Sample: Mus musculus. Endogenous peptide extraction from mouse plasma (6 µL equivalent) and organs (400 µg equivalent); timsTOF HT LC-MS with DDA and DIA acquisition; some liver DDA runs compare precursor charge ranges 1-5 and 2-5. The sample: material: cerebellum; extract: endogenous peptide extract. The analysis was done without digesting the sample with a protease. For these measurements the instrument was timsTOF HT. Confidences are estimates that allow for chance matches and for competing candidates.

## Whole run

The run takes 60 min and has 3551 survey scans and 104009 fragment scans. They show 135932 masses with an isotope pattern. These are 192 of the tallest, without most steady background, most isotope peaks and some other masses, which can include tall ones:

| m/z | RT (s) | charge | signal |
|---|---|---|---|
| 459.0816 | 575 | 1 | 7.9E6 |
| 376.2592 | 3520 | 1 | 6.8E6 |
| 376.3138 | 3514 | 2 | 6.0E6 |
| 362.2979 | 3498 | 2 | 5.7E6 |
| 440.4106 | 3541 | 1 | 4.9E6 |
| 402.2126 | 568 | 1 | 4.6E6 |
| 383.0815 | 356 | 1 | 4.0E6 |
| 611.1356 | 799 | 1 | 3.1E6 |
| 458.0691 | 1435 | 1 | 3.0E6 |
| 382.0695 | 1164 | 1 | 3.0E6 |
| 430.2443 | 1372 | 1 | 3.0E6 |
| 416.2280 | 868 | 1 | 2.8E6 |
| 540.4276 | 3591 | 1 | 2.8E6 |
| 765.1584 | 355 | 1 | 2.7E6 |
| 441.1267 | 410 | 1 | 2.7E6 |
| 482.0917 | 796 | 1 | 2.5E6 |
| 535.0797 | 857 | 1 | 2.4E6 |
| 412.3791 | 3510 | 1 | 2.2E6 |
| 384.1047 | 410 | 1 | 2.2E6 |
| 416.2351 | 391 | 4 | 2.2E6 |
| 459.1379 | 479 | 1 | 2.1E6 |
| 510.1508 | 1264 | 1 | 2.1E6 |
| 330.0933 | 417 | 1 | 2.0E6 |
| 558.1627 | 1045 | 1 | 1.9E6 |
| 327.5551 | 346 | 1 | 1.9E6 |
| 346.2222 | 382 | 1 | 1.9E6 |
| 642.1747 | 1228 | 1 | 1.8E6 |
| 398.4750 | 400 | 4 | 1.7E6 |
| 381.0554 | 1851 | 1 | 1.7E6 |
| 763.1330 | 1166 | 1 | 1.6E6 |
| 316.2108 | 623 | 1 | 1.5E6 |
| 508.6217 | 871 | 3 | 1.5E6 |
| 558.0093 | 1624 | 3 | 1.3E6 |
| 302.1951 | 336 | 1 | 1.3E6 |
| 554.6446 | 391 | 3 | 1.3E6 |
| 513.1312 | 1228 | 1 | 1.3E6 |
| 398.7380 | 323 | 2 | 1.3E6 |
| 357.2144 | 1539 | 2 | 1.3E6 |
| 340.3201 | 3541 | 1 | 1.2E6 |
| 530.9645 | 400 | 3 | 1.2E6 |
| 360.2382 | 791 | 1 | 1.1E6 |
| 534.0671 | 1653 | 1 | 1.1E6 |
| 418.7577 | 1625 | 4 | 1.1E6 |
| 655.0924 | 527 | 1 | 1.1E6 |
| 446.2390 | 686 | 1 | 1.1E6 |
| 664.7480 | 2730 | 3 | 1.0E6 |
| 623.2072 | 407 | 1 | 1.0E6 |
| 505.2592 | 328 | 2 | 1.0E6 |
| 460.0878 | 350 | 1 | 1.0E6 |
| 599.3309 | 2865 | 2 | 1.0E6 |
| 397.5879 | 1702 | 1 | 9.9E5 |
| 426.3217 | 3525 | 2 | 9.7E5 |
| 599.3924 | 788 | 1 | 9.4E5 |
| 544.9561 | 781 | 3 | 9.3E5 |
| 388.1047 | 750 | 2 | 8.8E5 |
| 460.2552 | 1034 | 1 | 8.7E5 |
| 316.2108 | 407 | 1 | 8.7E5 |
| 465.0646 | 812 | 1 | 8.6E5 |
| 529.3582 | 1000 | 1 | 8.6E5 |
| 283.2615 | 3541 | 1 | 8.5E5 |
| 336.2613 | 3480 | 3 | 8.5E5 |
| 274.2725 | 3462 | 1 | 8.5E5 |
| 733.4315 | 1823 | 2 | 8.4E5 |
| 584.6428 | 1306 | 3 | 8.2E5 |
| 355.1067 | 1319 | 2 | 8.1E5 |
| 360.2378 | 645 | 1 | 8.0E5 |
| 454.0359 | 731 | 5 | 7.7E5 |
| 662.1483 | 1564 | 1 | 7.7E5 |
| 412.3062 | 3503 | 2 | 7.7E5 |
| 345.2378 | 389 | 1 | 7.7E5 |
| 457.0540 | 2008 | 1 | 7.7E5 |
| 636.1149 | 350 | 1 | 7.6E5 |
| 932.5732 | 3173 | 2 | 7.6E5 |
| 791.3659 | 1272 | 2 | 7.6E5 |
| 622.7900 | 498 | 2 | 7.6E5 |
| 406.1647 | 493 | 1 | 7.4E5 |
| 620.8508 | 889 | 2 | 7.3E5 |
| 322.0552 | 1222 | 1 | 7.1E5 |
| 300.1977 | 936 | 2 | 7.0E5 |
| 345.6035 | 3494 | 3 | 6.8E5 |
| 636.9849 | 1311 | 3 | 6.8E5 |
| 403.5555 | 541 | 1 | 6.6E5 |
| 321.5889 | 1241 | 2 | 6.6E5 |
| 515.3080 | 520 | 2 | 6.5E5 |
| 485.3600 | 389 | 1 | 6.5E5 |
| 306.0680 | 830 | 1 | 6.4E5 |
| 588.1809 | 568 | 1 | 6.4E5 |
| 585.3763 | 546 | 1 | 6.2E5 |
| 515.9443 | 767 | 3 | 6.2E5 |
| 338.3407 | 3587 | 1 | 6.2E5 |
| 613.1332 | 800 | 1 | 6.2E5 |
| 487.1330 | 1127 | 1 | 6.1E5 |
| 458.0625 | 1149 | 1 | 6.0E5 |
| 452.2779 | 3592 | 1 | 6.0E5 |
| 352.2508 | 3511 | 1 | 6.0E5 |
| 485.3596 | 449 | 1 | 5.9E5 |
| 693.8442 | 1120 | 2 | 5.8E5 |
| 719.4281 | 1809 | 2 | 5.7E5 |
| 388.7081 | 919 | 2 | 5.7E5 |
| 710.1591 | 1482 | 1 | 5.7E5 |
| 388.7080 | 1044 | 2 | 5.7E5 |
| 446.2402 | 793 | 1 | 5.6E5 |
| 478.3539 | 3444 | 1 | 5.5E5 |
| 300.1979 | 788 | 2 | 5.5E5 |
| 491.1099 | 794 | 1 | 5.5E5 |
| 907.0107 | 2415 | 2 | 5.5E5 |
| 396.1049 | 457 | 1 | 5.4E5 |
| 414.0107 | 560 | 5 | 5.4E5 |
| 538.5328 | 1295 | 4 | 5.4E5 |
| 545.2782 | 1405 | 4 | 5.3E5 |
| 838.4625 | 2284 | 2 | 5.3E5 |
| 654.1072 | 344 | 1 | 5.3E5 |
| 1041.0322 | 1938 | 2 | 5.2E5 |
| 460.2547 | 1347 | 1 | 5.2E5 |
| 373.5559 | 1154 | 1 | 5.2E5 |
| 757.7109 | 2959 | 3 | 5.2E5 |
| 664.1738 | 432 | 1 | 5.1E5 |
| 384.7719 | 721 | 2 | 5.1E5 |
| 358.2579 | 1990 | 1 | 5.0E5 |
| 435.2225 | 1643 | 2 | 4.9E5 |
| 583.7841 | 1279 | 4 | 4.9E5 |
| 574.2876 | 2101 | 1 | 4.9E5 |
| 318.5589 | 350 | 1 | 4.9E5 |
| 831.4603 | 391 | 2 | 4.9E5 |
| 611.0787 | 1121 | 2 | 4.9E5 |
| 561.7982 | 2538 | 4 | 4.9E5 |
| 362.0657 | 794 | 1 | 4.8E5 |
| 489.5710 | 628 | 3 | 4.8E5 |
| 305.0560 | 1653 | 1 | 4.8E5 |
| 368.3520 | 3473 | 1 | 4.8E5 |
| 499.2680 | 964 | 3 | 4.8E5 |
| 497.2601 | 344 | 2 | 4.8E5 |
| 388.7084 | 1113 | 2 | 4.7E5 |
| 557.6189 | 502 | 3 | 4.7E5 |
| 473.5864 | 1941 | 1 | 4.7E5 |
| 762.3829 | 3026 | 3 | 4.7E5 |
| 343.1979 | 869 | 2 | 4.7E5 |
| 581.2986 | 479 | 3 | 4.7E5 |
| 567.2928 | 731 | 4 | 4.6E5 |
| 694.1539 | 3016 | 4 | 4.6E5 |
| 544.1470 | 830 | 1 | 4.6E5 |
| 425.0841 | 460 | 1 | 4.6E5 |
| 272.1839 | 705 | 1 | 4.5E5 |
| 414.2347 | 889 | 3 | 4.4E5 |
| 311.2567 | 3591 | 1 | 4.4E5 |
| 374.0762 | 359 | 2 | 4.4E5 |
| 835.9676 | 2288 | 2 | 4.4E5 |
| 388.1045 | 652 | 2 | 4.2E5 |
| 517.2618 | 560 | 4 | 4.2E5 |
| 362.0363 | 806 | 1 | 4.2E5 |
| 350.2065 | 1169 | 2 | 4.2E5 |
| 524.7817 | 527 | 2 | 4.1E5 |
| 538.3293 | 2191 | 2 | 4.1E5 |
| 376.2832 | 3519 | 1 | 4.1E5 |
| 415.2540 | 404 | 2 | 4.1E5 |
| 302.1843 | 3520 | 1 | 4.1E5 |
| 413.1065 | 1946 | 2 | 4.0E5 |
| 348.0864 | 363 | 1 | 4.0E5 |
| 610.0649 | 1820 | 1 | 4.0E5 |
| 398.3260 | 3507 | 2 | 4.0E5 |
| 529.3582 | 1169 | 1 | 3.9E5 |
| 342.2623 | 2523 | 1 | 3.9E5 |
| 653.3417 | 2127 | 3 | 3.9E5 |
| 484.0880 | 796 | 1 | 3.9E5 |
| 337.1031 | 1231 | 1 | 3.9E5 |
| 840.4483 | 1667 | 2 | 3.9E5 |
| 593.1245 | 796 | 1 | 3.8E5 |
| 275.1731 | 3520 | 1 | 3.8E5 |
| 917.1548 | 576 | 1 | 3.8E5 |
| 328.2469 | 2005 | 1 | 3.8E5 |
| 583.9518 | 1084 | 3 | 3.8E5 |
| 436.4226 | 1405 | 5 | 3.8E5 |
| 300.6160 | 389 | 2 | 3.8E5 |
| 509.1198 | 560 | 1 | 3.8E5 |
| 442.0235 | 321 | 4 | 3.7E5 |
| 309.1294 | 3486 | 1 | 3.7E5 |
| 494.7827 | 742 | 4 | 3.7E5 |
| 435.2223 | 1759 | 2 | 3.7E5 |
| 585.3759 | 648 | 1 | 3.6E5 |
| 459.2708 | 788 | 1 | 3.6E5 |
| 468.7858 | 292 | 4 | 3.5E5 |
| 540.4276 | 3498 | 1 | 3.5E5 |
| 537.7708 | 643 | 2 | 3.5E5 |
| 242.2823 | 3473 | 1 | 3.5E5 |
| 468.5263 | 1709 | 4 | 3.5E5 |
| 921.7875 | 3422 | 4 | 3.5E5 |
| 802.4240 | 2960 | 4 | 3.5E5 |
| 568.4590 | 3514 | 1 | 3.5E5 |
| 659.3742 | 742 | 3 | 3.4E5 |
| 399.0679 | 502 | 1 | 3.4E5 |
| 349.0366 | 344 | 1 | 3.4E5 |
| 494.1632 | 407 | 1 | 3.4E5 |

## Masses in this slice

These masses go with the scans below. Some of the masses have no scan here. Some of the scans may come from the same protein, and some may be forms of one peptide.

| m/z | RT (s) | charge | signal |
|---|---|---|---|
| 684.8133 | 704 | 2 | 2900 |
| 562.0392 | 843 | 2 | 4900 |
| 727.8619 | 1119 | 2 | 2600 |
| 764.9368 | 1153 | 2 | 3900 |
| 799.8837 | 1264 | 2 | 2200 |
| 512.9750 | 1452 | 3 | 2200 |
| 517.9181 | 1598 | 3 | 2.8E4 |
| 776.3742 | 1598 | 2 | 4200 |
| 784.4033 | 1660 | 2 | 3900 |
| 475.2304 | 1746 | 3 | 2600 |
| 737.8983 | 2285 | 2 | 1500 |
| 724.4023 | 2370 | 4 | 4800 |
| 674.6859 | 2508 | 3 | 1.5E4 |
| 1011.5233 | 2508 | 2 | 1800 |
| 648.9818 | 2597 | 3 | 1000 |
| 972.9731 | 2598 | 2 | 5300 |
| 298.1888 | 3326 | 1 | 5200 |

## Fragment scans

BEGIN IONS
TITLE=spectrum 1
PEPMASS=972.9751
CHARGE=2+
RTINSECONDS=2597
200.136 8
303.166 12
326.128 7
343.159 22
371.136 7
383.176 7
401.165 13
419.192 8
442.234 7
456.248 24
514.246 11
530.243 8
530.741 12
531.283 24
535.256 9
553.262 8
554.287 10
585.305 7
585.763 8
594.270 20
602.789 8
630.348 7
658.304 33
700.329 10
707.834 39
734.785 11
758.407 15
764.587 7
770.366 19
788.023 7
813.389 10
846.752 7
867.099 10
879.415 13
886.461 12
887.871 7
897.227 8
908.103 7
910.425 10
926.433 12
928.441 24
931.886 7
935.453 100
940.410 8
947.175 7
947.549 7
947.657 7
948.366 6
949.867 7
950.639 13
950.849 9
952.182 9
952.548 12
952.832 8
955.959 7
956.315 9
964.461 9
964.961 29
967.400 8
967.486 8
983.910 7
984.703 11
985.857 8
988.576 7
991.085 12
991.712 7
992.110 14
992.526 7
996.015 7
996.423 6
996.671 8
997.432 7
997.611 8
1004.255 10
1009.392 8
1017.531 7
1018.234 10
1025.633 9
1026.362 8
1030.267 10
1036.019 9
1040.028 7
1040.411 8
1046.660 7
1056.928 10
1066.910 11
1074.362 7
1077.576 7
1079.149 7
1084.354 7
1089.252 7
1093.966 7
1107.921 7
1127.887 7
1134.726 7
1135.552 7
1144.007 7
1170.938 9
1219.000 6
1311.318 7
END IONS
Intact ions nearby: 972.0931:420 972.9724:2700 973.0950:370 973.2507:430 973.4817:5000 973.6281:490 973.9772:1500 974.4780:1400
Suggested sequence: PVAATNSESAMQQVLDNLG - 0.90
Identified fragments: 303.17 -> y3 | 401.17 -> y4-17 | 514.25 -> y5-17 | 531.28 -> y5 | 554.29 -> b6 | 630.35 -> y6 | 758.41 -> y7 | 770.37 -> b8 | 886.46 -> y8 | 910.43 -> b10-18 | 928.44 -> b10 | 964.46 -> precursor-17(2+)

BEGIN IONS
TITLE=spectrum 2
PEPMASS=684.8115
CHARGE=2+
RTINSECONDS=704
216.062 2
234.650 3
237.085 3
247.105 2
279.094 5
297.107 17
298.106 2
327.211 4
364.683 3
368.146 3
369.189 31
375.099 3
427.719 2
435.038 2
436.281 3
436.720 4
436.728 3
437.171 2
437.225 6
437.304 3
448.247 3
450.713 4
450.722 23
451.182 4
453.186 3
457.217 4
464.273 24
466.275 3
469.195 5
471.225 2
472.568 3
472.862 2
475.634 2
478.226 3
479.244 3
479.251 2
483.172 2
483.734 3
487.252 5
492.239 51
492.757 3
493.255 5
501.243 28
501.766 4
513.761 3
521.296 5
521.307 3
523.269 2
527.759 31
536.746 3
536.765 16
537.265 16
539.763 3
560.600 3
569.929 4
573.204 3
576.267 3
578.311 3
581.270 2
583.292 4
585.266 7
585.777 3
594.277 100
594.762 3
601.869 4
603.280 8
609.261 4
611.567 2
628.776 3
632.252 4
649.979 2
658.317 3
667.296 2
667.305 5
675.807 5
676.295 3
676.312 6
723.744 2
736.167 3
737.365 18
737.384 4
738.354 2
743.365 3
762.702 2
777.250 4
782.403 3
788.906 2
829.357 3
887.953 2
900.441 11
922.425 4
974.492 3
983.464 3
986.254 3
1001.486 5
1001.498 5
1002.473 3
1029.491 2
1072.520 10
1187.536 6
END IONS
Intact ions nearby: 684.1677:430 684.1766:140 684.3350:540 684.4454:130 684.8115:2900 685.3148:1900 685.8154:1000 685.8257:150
Suggested sequence: RGLHGTDYTADY - 0.99
Identified fragments: 279.09 -> y2-18 | 297.11 -> y2 | 327.21 -> b3 | 368.15 -> y3 | 369.19 -> b7(2+) | 436.28 -> a4 | 437.17 -> internal GTDY | 450.72 -> b8(2+) | 451.18 -> y4-18 | 464.27 -> b4 | 469.20 -> y4 | 492.24 -> b9-18(2+) | 501.24 -> b9(2+) | 521.30 -> b5 | 527.76 -> b10-18(2+) | 536.77 -> b10(2+) | 537.27 -> b10(2+) isotope | 585.27 -> b11-18(2+) | 594.28 -> b11(2+) | 632.25 -> y5 | 675.81 -> precursor-18(2+) | 676.30 -> precursor-17(2+) | 676.31 -> precursor-18(2+) isotope | 737.37 -> b7 | 900.44 -> b8 | 983.46 -> b9-18 | 1001.49 -> b9 | 1072.52 -> b10 | 1187.54 -> b11

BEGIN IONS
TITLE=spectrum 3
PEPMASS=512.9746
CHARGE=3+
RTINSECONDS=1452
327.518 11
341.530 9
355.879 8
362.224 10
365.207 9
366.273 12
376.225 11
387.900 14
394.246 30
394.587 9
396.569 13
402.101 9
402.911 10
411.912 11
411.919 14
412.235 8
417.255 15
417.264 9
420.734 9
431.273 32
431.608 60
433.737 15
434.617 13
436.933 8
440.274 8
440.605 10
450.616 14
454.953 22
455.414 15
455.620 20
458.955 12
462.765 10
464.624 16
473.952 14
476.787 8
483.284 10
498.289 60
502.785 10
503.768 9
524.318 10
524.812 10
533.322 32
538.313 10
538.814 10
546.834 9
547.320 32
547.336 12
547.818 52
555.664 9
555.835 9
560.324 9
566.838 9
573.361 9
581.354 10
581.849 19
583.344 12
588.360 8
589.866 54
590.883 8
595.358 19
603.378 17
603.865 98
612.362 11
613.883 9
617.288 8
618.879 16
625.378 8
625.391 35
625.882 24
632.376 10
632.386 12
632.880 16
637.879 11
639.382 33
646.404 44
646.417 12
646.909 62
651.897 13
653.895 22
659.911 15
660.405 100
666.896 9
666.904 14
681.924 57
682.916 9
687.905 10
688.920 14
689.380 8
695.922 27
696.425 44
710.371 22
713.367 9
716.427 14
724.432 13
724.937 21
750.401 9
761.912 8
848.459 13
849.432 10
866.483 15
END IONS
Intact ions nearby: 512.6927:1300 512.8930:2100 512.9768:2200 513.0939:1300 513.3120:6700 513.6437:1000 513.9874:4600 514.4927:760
Suggested sequence: LPRMPDRKVLLAGA - 0.99
Identified fragments: 433.74 -> b7(2+) | 498.29 -> b4 | 538.31 -> b9-18(2+) | 538.81 -> b9-17(2+) | 547.32 -> b9(2+) | 595.36 -> b10-17(2+) | 603.87 -> b10(2+) | 651.90 -> b11-17(2+) | 660.41 -> b11(2+) | 695.92 -> b12(2+) | 696.43 -> b12(2+) isotope | 710.37 -> b6 | 724.43 -> b13(2+) | 724.94 -> b13(2+) isotope | 848.46 -> b7-18 | 849.43 -> b7-17 | 866.48 -> b7

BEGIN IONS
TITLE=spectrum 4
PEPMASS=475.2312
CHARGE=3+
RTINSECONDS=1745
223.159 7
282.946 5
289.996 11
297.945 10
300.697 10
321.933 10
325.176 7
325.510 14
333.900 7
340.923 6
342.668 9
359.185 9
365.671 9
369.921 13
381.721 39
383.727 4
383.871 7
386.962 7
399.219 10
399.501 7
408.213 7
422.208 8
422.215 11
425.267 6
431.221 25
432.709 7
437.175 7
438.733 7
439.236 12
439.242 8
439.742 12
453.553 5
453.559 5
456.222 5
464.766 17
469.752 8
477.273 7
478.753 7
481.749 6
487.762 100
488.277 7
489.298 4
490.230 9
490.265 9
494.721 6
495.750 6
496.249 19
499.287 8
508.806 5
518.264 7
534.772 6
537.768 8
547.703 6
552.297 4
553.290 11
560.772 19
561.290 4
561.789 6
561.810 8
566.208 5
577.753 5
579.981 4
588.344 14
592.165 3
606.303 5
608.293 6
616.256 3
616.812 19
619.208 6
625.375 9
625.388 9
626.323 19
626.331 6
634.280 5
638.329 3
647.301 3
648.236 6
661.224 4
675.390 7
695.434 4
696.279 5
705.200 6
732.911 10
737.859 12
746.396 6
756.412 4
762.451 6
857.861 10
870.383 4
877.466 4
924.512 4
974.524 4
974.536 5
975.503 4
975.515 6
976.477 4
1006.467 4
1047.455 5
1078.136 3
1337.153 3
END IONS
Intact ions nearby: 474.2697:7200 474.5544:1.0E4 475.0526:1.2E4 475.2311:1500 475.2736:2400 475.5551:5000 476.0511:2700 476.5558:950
Suggested sequence: [+42.0106]-MEFPDHSRHLL - 0.98
Identified fragments: 325.51 -> y8(3+) | 381.72 -> y6(2+) | 437.18 -> internal PDHS | 439.24 -> y7(2+) | 439.74 -> y7(2+) isotope | 478.75 -> y8-18(2+) | 487.76 -> y8(2+) | 552.30 -> y9-18(2+) | 561.29 -> y9(2+) | 561.79 -> y9(2+) isotope | 616.81 -> y10-18(2+) | 625.38 -> y5 | 762.45 -> y6 | 877.47 -> y7 | 974.52 -> y8

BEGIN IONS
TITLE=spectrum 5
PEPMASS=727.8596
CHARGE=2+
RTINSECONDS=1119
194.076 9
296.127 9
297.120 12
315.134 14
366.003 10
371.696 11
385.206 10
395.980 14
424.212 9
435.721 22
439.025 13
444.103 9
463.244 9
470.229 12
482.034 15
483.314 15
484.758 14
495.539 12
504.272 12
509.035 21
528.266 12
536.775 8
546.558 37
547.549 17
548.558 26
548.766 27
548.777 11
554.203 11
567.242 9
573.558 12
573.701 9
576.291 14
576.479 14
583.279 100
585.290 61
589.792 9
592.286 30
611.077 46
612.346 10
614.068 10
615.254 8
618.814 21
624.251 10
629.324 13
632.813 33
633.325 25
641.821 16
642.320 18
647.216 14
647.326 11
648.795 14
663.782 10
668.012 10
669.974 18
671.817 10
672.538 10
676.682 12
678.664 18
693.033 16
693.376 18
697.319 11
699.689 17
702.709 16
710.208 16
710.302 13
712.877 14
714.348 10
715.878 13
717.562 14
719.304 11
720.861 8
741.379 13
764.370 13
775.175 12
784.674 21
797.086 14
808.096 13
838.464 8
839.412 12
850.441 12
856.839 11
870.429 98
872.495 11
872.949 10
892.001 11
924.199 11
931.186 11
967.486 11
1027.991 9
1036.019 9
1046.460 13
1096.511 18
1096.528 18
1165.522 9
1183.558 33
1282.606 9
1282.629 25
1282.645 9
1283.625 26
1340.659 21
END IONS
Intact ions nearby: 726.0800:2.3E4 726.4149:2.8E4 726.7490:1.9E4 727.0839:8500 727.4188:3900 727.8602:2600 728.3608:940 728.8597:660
Suggested sequence: RVGGLEEEPESVGP - 0.95
Identified fragments: 435.72 -> b8(2+) | 470.23 -> y5-18 | 548.77 -> b10(2+) | 583.28 -> b11-18(2+) | 585.29 -> y6 | 592.29 -> b11(2+) | 612.35 -> b6 | 632.81 -> b12-18(2+) | 641.82 -> b12(2+) | 642.32 -> b12(2+) isotope | 741.38 -> b7 | 870.43 -> b8 | 967.49 -> b9 | 1096.53 -> b10 | 1183.56 -> b11 | 1282.63 -> b12 | 1283.63 -> b12 isotope

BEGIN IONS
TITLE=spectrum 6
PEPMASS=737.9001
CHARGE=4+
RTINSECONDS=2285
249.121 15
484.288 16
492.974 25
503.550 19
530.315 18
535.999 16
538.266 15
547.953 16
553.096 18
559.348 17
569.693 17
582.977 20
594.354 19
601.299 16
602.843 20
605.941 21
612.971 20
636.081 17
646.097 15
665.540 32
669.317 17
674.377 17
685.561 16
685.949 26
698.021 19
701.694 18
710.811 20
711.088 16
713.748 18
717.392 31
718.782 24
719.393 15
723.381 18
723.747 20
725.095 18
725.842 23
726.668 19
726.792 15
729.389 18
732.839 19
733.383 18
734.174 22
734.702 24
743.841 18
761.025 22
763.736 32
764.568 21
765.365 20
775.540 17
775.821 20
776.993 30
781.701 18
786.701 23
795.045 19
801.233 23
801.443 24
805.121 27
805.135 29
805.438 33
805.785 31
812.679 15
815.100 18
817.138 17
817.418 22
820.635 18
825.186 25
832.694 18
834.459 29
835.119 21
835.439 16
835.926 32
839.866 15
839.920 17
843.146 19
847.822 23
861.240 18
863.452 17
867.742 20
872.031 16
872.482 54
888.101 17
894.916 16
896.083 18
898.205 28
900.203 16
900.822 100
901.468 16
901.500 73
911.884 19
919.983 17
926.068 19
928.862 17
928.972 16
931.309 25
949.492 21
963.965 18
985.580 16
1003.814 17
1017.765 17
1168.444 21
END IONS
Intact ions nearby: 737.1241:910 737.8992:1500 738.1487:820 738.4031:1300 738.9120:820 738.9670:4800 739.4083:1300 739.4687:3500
Suggested sequence: no peptide assigned

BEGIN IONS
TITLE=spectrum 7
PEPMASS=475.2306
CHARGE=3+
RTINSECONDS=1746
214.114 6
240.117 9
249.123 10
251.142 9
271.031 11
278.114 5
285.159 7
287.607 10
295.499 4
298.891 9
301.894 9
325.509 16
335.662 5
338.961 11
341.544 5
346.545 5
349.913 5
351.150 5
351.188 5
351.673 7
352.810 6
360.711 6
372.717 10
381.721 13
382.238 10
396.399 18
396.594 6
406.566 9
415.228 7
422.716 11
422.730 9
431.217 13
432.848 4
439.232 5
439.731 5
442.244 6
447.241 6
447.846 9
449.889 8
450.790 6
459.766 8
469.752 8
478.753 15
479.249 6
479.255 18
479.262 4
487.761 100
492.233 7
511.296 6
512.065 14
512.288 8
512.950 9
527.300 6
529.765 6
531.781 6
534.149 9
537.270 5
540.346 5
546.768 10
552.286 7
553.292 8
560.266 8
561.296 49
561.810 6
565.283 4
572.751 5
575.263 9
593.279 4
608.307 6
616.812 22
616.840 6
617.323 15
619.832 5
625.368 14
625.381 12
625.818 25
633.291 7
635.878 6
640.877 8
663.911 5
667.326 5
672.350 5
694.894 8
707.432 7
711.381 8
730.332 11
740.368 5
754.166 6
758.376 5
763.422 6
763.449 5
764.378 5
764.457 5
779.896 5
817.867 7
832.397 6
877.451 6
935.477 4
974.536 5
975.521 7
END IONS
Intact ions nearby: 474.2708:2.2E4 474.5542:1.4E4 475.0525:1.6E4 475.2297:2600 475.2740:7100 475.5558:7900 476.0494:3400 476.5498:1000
The same precursor as scan 4 and at about the same time. Recurring here: that scan's y5, y6(2+), y7, y7(2+), y8(2+), y8(3+) and y9(2+).
Suggested sequence: [+42.0106]-MEFPDHSRHLL - 0.99
Identified fragments: 325.51 -> y8(3+) | 372.72 -> y6-18(2+) | 381.72 -> y6(2+) | 382.24 -> y3 | 439.23 -> y7(2+) | 439.73 -> y7(2+) isotope | 478.75 -> y8-18(2+) | 479.25 -> y8-17(2+) | 487.76 -> y8(2+) | 552.29 -> y9-18(2+) | 561.30 -> y9(2+) | 593.28 -> internal PDHSR | 616.81 -> y10-18(2+) | 625.38 -> y5 | 625.82 -> y10(2+) | 730.33 -> internal PDHSRH | 877.45 -> y7

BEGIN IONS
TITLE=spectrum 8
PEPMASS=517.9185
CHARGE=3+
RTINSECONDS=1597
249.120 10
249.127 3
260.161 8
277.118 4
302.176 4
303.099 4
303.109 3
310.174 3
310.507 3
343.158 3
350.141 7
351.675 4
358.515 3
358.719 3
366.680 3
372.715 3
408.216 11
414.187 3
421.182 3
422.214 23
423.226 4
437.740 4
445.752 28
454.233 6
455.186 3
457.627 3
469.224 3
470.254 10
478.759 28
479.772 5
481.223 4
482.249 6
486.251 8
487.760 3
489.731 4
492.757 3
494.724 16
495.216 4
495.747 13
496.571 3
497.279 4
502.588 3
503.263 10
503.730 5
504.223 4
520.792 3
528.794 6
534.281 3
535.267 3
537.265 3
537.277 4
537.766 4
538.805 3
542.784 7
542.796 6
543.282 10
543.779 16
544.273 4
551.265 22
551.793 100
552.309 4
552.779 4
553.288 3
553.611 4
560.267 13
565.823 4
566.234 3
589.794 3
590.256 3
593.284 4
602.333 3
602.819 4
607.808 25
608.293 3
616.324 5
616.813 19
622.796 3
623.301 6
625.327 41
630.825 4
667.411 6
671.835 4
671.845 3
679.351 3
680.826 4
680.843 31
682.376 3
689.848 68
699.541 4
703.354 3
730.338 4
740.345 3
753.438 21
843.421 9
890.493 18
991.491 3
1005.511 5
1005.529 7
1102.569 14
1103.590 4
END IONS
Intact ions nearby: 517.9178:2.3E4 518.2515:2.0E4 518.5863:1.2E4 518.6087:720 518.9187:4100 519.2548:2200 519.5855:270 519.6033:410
Compared with scan 4, the neutral mass is about 128.06 Da heavier. Moved by the same mass, divided by the ion's charge: scan 4's y5 to 753.44 (y6 here), y6 to 890.49 (y7 here), y6(2+) to 445.75 (y7(2+) here), y7 to 1005.53 (y8 here), y7(2+) to 503.26 (y8(2+) here).
Suggested sequence: [+42.0106]-MEFPDHSRHLLQ - 0.99
Identified fragments: 260.16 -> y2 | 277.12 -> internal EF | 303.10 -> b2 | 445.75 -> y7(2+) | 503.26 -> y8(2+) | 542.78 -> y9-18(2+) | 543.28 -> y9-17(2+) | 551.79 -> y9(2+) | 590.26 -> b9(2+) | 593.28 -> internal PDHSR | 616.32 -> y10-18(2+) | 616.81 -> y10-17(2+) | 625.33 -> y10(2+) | 680.84 -> y11-18(2+) | 689.85 -> y11(2+) | 730.34 -> internal PDHSRH | 753.44 -> y6 | 890.49 -> y7 | 1005.53 -> y8 | 1102.57 -> y9

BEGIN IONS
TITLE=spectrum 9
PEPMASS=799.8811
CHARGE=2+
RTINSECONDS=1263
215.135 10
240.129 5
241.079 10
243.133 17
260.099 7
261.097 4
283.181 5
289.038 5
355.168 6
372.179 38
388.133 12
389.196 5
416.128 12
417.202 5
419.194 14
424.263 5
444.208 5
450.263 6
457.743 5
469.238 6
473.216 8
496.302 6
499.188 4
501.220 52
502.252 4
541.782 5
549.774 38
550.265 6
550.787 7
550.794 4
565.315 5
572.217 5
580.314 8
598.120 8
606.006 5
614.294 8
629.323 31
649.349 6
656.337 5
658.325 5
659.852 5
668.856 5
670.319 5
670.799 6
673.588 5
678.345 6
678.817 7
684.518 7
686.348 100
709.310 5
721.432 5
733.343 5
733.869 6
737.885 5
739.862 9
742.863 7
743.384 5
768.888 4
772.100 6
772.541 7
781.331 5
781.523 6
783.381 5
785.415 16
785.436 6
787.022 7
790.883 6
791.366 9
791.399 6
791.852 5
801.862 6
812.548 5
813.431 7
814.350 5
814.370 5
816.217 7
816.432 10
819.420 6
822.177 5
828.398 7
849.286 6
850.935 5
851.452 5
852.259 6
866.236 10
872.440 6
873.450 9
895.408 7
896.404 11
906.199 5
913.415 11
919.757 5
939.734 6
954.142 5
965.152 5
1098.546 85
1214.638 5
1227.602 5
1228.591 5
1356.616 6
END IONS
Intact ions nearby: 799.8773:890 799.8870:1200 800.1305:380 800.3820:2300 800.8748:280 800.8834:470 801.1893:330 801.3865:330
Suggested sequence: LEEEPESVGPLRED - 0.99
Identified fragments: 215.14 -> a2 | 243.13 -> b2 | 372.18 -> b3 | 388.13 -> internal EEE | 419.19 -> y3 | 501.22 -> b4 | 549.77 -> y10(2+) | 614.29 -> y11(2+) | 629.32 -> y5 | 678.82 -> y12(2+) | 686.35 -> y6 | 709.31 -> b6-18 | 785.42 -> y7 | 790.88 -> precursor-18(2+) | 791.37 -> precursor-17(2+) | 814.35 -> b7 | 872.44 -> y8 | 895.41 -> b8-18 | 913.42 -> b8 | 1098.55 -> y10 | 1227.60 -> y11 | 1356.62 -> y12

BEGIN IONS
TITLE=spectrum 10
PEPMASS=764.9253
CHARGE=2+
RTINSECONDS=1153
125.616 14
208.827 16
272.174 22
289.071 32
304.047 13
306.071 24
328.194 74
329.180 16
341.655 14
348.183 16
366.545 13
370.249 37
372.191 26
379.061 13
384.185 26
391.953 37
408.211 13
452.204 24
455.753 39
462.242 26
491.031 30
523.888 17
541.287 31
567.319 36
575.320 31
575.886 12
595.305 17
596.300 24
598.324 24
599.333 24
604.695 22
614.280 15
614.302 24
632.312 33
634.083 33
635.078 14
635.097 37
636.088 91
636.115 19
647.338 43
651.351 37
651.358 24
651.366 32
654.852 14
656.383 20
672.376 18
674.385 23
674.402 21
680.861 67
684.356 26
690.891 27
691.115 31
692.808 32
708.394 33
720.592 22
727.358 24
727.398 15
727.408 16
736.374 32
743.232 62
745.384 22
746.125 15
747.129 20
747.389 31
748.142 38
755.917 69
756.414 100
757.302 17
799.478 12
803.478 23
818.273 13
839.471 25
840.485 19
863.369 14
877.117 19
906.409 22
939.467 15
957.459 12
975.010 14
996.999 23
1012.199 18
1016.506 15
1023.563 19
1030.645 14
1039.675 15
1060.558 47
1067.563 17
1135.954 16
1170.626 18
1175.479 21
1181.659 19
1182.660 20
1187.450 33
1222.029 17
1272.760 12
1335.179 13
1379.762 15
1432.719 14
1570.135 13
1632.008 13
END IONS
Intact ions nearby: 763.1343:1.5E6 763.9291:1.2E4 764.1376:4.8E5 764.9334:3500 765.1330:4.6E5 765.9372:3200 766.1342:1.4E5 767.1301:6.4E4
Suggested sequence: GGLIGAEEKVINSKN - 0.35
Identified fragments: 348.18 -> y3 | 575.32 -> y5 | 598.32 -> b7 | 651.36 -> y12(2+) | 656.38 -> y6-18 | 674.39 -> y6 | 727.36 -> b8 | 727.41 -> y14-18(2+) | 755.92 -> precursor-18(2+) | 756.41 -> precursor-17(2+) | 1060.56 -> y9 | 1170.63 -> y11-18 | 1181.66 -> b12 | 1182.66 -> b12 isotope | 1379.76 -> b14-17

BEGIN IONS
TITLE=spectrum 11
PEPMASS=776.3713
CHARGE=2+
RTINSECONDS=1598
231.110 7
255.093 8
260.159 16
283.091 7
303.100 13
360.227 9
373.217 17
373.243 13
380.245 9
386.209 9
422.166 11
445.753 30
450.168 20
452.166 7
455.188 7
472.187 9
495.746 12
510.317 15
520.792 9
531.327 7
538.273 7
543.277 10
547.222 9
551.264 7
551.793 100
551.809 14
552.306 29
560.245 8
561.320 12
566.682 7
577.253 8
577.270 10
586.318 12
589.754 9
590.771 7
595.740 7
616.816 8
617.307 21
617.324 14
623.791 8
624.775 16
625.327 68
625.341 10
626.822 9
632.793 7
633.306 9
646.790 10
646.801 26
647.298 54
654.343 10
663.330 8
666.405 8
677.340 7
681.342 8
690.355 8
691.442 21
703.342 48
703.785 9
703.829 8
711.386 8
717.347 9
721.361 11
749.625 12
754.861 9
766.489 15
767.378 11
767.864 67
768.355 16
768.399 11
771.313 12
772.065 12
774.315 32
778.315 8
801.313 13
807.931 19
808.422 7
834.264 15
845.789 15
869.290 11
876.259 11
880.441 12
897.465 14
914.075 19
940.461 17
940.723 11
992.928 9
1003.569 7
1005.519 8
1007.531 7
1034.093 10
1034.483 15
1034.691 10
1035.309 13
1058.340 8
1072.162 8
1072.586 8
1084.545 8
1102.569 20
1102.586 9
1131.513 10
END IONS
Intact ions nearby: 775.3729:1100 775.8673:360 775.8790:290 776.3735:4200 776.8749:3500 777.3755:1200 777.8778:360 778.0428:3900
Same neutral mass as scan 8, at another charge and at about the same time. Recurring here: scan 8's b2, y2, y7(2+), y8, y9, y9(2+) and y10(2+).
Suggested sequence: [+42.0106]-MEFPDHSRHLLQ - 0.99
Identified fragments: 260.16 -> y2 | 303.10 -> b2 | 373.24 -> y3 | 422.17 -> a3 | 445.75 -> y7(2+) | 450.17 -> b3 | 543.28 -> y9-17(2+) | 547.22 -> b4 | 551.79 -> y9(2+) | 616.82 -> y10-17(2+) | 625.33 -> y10(2+) | 646.80 -> b10(2+) | 666.41 -> y5 | 681.34 -> y11-17(2+) | 703.34 -> b11(2+) | 767.38 -> precursor-18(2+) | 767.86 -> precursor-17(2+) | 1005.52 -> y8 | 1084.55 -> y9-18 | 1102.57 -> y9

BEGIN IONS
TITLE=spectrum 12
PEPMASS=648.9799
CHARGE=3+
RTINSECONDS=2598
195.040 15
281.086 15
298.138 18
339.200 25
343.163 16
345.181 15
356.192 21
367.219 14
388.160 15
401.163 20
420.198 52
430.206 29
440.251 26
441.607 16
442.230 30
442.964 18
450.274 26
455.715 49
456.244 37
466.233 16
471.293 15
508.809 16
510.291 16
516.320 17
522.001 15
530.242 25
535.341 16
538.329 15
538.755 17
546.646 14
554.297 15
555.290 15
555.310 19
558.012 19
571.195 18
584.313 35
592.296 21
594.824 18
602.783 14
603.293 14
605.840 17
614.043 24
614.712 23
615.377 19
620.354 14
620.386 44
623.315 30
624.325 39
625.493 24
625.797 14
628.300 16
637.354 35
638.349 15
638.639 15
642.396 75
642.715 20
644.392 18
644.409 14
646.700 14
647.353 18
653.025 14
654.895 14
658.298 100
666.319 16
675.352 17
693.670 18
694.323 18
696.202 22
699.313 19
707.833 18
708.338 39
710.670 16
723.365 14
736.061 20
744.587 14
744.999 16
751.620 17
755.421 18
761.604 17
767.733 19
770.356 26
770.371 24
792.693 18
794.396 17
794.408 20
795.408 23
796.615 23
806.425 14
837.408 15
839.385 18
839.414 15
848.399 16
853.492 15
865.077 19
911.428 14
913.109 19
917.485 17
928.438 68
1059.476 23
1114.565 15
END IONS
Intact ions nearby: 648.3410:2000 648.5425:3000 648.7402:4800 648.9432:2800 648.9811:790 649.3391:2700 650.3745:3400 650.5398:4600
Same neutral mass as scan 1, at another charge and at about the same time. Shared peaks include scan 1's b6, b8 and b10.
Suggested sequence: PVAATNSESAMQQVLDNLG - 0.90
Identified fragments: 339.20 -> b4 | 401.16 -> y4-17 | 440.25 -> b5 | 554.30 -> b6 | 623.32 -> b7-18 | 770.37 -> b8 | 839.39 -> b9-18 | 911.43 -> b10-17 | 928.44 -> b10 | 1059.48 -> b11

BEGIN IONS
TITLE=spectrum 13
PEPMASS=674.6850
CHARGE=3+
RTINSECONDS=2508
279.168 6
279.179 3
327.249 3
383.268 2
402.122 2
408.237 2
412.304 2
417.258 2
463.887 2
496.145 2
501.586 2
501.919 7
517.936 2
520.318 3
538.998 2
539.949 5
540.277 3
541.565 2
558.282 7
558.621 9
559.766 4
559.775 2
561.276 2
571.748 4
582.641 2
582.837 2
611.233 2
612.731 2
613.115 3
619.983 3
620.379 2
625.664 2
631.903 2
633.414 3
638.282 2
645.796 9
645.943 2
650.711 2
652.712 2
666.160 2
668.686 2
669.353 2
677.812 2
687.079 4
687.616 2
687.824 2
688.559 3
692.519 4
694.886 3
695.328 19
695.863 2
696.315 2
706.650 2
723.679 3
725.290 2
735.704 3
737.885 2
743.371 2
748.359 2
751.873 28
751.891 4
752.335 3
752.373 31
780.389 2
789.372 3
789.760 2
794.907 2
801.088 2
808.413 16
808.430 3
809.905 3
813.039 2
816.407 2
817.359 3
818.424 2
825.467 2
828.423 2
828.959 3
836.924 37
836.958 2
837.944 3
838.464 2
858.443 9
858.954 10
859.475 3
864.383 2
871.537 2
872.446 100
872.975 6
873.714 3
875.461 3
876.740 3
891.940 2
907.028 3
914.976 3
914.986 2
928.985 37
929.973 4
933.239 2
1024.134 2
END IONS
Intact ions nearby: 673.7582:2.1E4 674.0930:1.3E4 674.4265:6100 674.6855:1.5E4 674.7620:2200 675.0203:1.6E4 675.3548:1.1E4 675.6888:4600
Suggested sequence: SSQRSVARMDGDVIIGALF - 0.90
Identified fragments: 279.17 -> y2 | 383.27 -> internal VIIG | 520.32 -> y5 | 559.78 -> b10(2+) | 645.80 -> b12(2+) | 668.69 -> precursor-18(3+) | 695.33 -> b13(2+) | 751.87 -> b14(2+) | 752.37 -> b14(2+) isotope | 808.41 -> b15(2+) | 836.92 -> b16(2+) | 872.45 -> b17(2+) | 928.99 -> b18(2+)

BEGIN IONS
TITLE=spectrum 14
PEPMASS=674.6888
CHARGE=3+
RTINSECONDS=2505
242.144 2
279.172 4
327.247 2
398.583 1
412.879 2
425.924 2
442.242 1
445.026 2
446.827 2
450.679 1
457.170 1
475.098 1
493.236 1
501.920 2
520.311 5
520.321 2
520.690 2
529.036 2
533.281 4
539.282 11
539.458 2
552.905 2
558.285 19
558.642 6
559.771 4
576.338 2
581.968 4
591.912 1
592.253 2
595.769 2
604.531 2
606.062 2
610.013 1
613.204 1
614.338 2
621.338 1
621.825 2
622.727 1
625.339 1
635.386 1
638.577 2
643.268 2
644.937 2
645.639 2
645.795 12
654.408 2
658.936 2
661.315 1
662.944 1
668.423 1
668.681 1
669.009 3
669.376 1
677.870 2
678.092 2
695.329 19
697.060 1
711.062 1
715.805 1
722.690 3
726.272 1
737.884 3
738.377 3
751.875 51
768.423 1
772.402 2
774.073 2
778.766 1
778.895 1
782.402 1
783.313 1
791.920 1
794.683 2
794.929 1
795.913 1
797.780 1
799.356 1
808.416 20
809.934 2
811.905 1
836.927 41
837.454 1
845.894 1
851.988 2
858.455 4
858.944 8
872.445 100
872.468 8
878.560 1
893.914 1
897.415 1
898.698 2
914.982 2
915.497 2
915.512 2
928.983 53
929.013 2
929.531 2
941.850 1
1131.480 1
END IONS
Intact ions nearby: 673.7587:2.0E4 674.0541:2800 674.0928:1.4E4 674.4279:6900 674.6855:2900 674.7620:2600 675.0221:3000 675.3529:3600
Same precursor as scan 13 and at about the same time. Recurring here: that scan's b13(2+), b14(2+), b15(2+), b16(2+), b17(2+), b18(2+), y2 and y5.
Suggested sequence: SSQRSVARMDGDVIIGALF - 0.99
Identified fragments: 279.17 -> y2 | 520.31 -> y5 | 559.77 -> b10(2+) | 645.80 -> b12(2+) | 668.68 -> precursor-18(3+) | 669.01 -> precursor-17(3+) | 695.33 -> b13(2+) | 751.88 -> b14(2+) | 782.40 -> y15(2+) | 808.42 -> b15(2+) | 836.93 -> b16(2+) | 872.45 -> b17(2+) | 872.47 -> b8 | 915.50 -> y17-18(2+) | 928.98 -> b18(2+)

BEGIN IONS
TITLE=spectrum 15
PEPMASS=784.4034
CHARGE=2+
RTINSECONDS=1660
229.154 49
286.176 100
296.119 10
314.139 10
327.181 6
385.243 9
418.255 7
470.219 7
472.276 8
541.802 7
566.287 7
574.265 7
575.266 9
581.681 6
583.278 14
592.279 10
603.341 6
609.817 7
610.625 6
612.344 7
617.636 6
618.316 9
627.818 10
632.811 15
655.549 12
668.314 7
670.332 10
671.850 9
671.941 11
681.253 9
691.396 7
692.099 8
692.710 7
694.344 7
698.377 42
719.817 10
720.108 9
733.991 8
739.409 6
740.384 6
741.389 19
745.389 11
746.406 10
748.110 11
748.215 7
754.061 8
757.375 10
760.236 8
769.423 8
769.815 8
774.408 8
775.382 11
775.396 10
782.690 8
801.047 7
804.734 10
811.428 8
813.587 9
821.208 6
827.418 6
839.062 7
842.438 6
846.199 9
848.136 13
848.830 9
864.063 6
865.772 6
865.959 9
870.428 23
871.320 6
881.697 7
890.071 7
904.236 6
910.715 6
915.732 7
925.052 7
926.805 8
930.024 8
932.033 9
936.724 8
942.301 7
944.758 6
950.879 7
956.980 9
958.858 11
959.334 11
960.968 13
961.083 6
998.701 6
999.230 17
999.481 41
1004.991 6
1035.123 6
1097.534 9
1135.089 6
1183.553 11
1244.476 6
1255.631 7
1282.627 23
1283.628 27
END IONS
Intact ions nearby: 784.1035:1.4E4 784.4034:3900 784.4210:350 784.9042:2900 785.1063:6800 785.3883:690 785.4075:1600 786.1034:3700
Compared with scan 5, the neutral mass is about 113.09 Da heavier. Recurring here: scan 5's b6, b7, b8, b11, b11(2+) and b12. Moved by the same mass: that scan's y6 to 698.38 (y7 here).
Suggested sequence: RVGGLEEEPESVGPL - 0.99
Identified fragments: 229.15 -> y2 | 286.18 -> y3 | 385.24 -> y4 | 472.28 -> y5 | 583.28 -> b11-18(2+) | 592.28 -> b11(2+) | 612.34 -> b6 | 632.81 -> b12-18(2+) | 670.33 -> b13(2+) | 698.38 -> y7 | 741.39 -> b7 | 775.40 -> precursor-18(2+) | 827.42 -> y8 | 842.44 -> a8 | 870.43 -> b8 | 1183.55 -> b11 | 1282.63 -> b12 | 1283.63 -> b12 isotope

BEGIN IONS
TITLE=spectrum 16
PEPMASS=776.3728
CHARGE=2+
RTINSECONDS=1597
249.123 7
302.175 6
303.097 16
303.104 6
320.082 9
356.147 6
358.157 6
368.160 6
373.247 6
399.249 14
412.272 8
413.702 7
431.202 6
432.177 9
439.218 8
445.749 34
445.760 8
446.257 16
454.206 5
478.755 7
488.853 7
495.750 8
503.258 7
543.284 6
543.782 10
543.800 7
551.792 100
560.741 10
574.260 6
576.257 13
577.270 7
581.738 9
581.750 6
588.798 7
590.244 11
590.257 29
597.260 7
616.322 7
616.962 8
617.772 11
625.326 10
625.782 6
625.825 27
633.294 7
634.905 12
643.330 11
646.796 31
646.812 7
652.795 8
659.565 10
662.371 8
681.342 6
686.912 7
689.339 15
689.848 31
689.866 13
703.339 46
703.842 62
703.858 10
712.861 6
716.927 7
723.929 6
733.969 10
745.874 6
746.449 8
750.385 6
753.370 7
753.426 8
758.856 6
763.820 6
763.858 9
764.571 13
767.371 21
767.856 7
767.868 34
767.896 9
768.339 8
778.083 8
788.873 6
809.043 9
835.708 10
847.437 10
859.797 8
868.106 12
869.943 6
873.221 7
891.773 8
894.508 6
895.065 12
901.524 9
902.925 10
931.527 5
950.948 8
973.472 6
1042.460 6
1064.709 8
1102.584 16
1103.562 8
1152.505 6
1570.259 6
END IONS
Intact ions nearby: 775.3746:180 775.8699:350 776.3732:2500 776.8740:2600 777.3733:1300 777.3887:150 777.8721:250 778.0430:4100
Same neutral mass as scan 8, at another charge and at about the same time. Shared peaks include scan 8's b9(2+), y6, y7(2+), y8(2+), y9, y9(2+), y10(2+) and y11(2+).
Suggested sequence: [+42.0106]-MEFPDHSRHLLQ - 0.99
Identified fragments: 303.10 -> b2 | 373.25 -> y3 | 445.75 -> y7(2+) | 503.26 -> y8(2+) | 543.28 -> y9-17(2+) | 551.79 -> y9(2+) | 581.74 -> b9-17(2+) | 590.26 -> b9(2+) | 616.32 -> y10-18(2+) | 625.33 -> y10(2+) | 646.80 -> b10(2+) | 681.34 -> y11-17(2+) | 689.85 -> y11(2+) | 703.34 -> b11(2+) | 703.84 -> b11(2+) isotope | 753.43 -> y6 | 767.37 -> precursor-18(2+) | 767.86 -> precursor-17(2+) | 767.87 -> precursor-18(2+) isotope | 1042.46 -> b8 | 1102.58 -> y9

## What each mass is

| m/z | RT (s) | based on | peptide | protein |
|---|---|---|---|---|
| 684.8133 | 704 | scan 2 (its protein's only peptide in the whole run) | RGLHGTDYTADY | Ipo13 (rests on one peptide) |
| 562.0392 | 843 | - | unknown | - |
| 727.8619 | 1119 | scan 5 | RVGGLEEEPESVGP | Aplp2 |
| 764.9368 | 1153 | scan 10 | GGLIGAEEKVINSKN (only a guess) | Aplp2, if the peptide is right |
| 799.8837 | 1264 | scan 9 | LEEEPESVGPLRED | Aplp2 |
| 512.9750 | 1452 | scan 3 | LPRMPDRKVLLAGA | Grm1 |
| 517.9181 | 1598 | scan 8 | [+42.0106]-MEFPDHSRHLLQ | Zbtb18 |
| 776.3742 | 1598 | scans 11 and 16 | [+42.0106]-MEFPDHSRHLLQ | Zbtb18 |
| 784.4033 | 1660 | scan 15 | RVGGLEEEPESVGPL | Aplp2 |
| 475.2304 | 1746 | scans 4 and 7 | [+42.0106]-MEFPDHSRHLL | Zbtb18 |
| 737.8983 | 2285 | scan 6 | unknown | - |
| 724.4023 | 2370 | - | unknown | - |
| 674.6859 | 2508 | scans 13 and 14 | SSQRSVARMDGDVIIGALF | Grm1 |
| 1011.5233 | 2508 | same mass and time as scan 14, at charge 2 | SSQRSVARMDGDVIIGALF | Grm1 |
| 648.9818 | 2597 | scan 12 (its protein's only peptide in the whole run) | PVAATNSESAMQQVLDNLG | Mpp2 (rests on one peptide) |
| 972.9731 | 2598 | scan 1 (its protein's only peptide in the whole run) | PVAATNSESAMQQVLDNLG | Mpp2 (rests on one peptide) |
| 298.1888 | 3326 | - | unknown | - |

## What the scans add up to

- Scans 3, 13 and 14: 2 peptides of Metabotropic glutamate receptor 1 (Grm1, P97772). These scans cover residues 19-51 of its 1199 residues.
- Scans 4, 7, 8, 11 and 16: 2 peptides of Zinc finger and BTB domain-containing protein 18 (Zbtb18, Q9WUK6). These scans cover residues 1-12 of its 522 residues.
- Scans 5, 9 and 15: 3 peptides of Amyloid beta precursor like protein 2 (Aplp2, Q06335). These scans cover residues 614-631 of its 707 residues. Scan 10 may belong here too.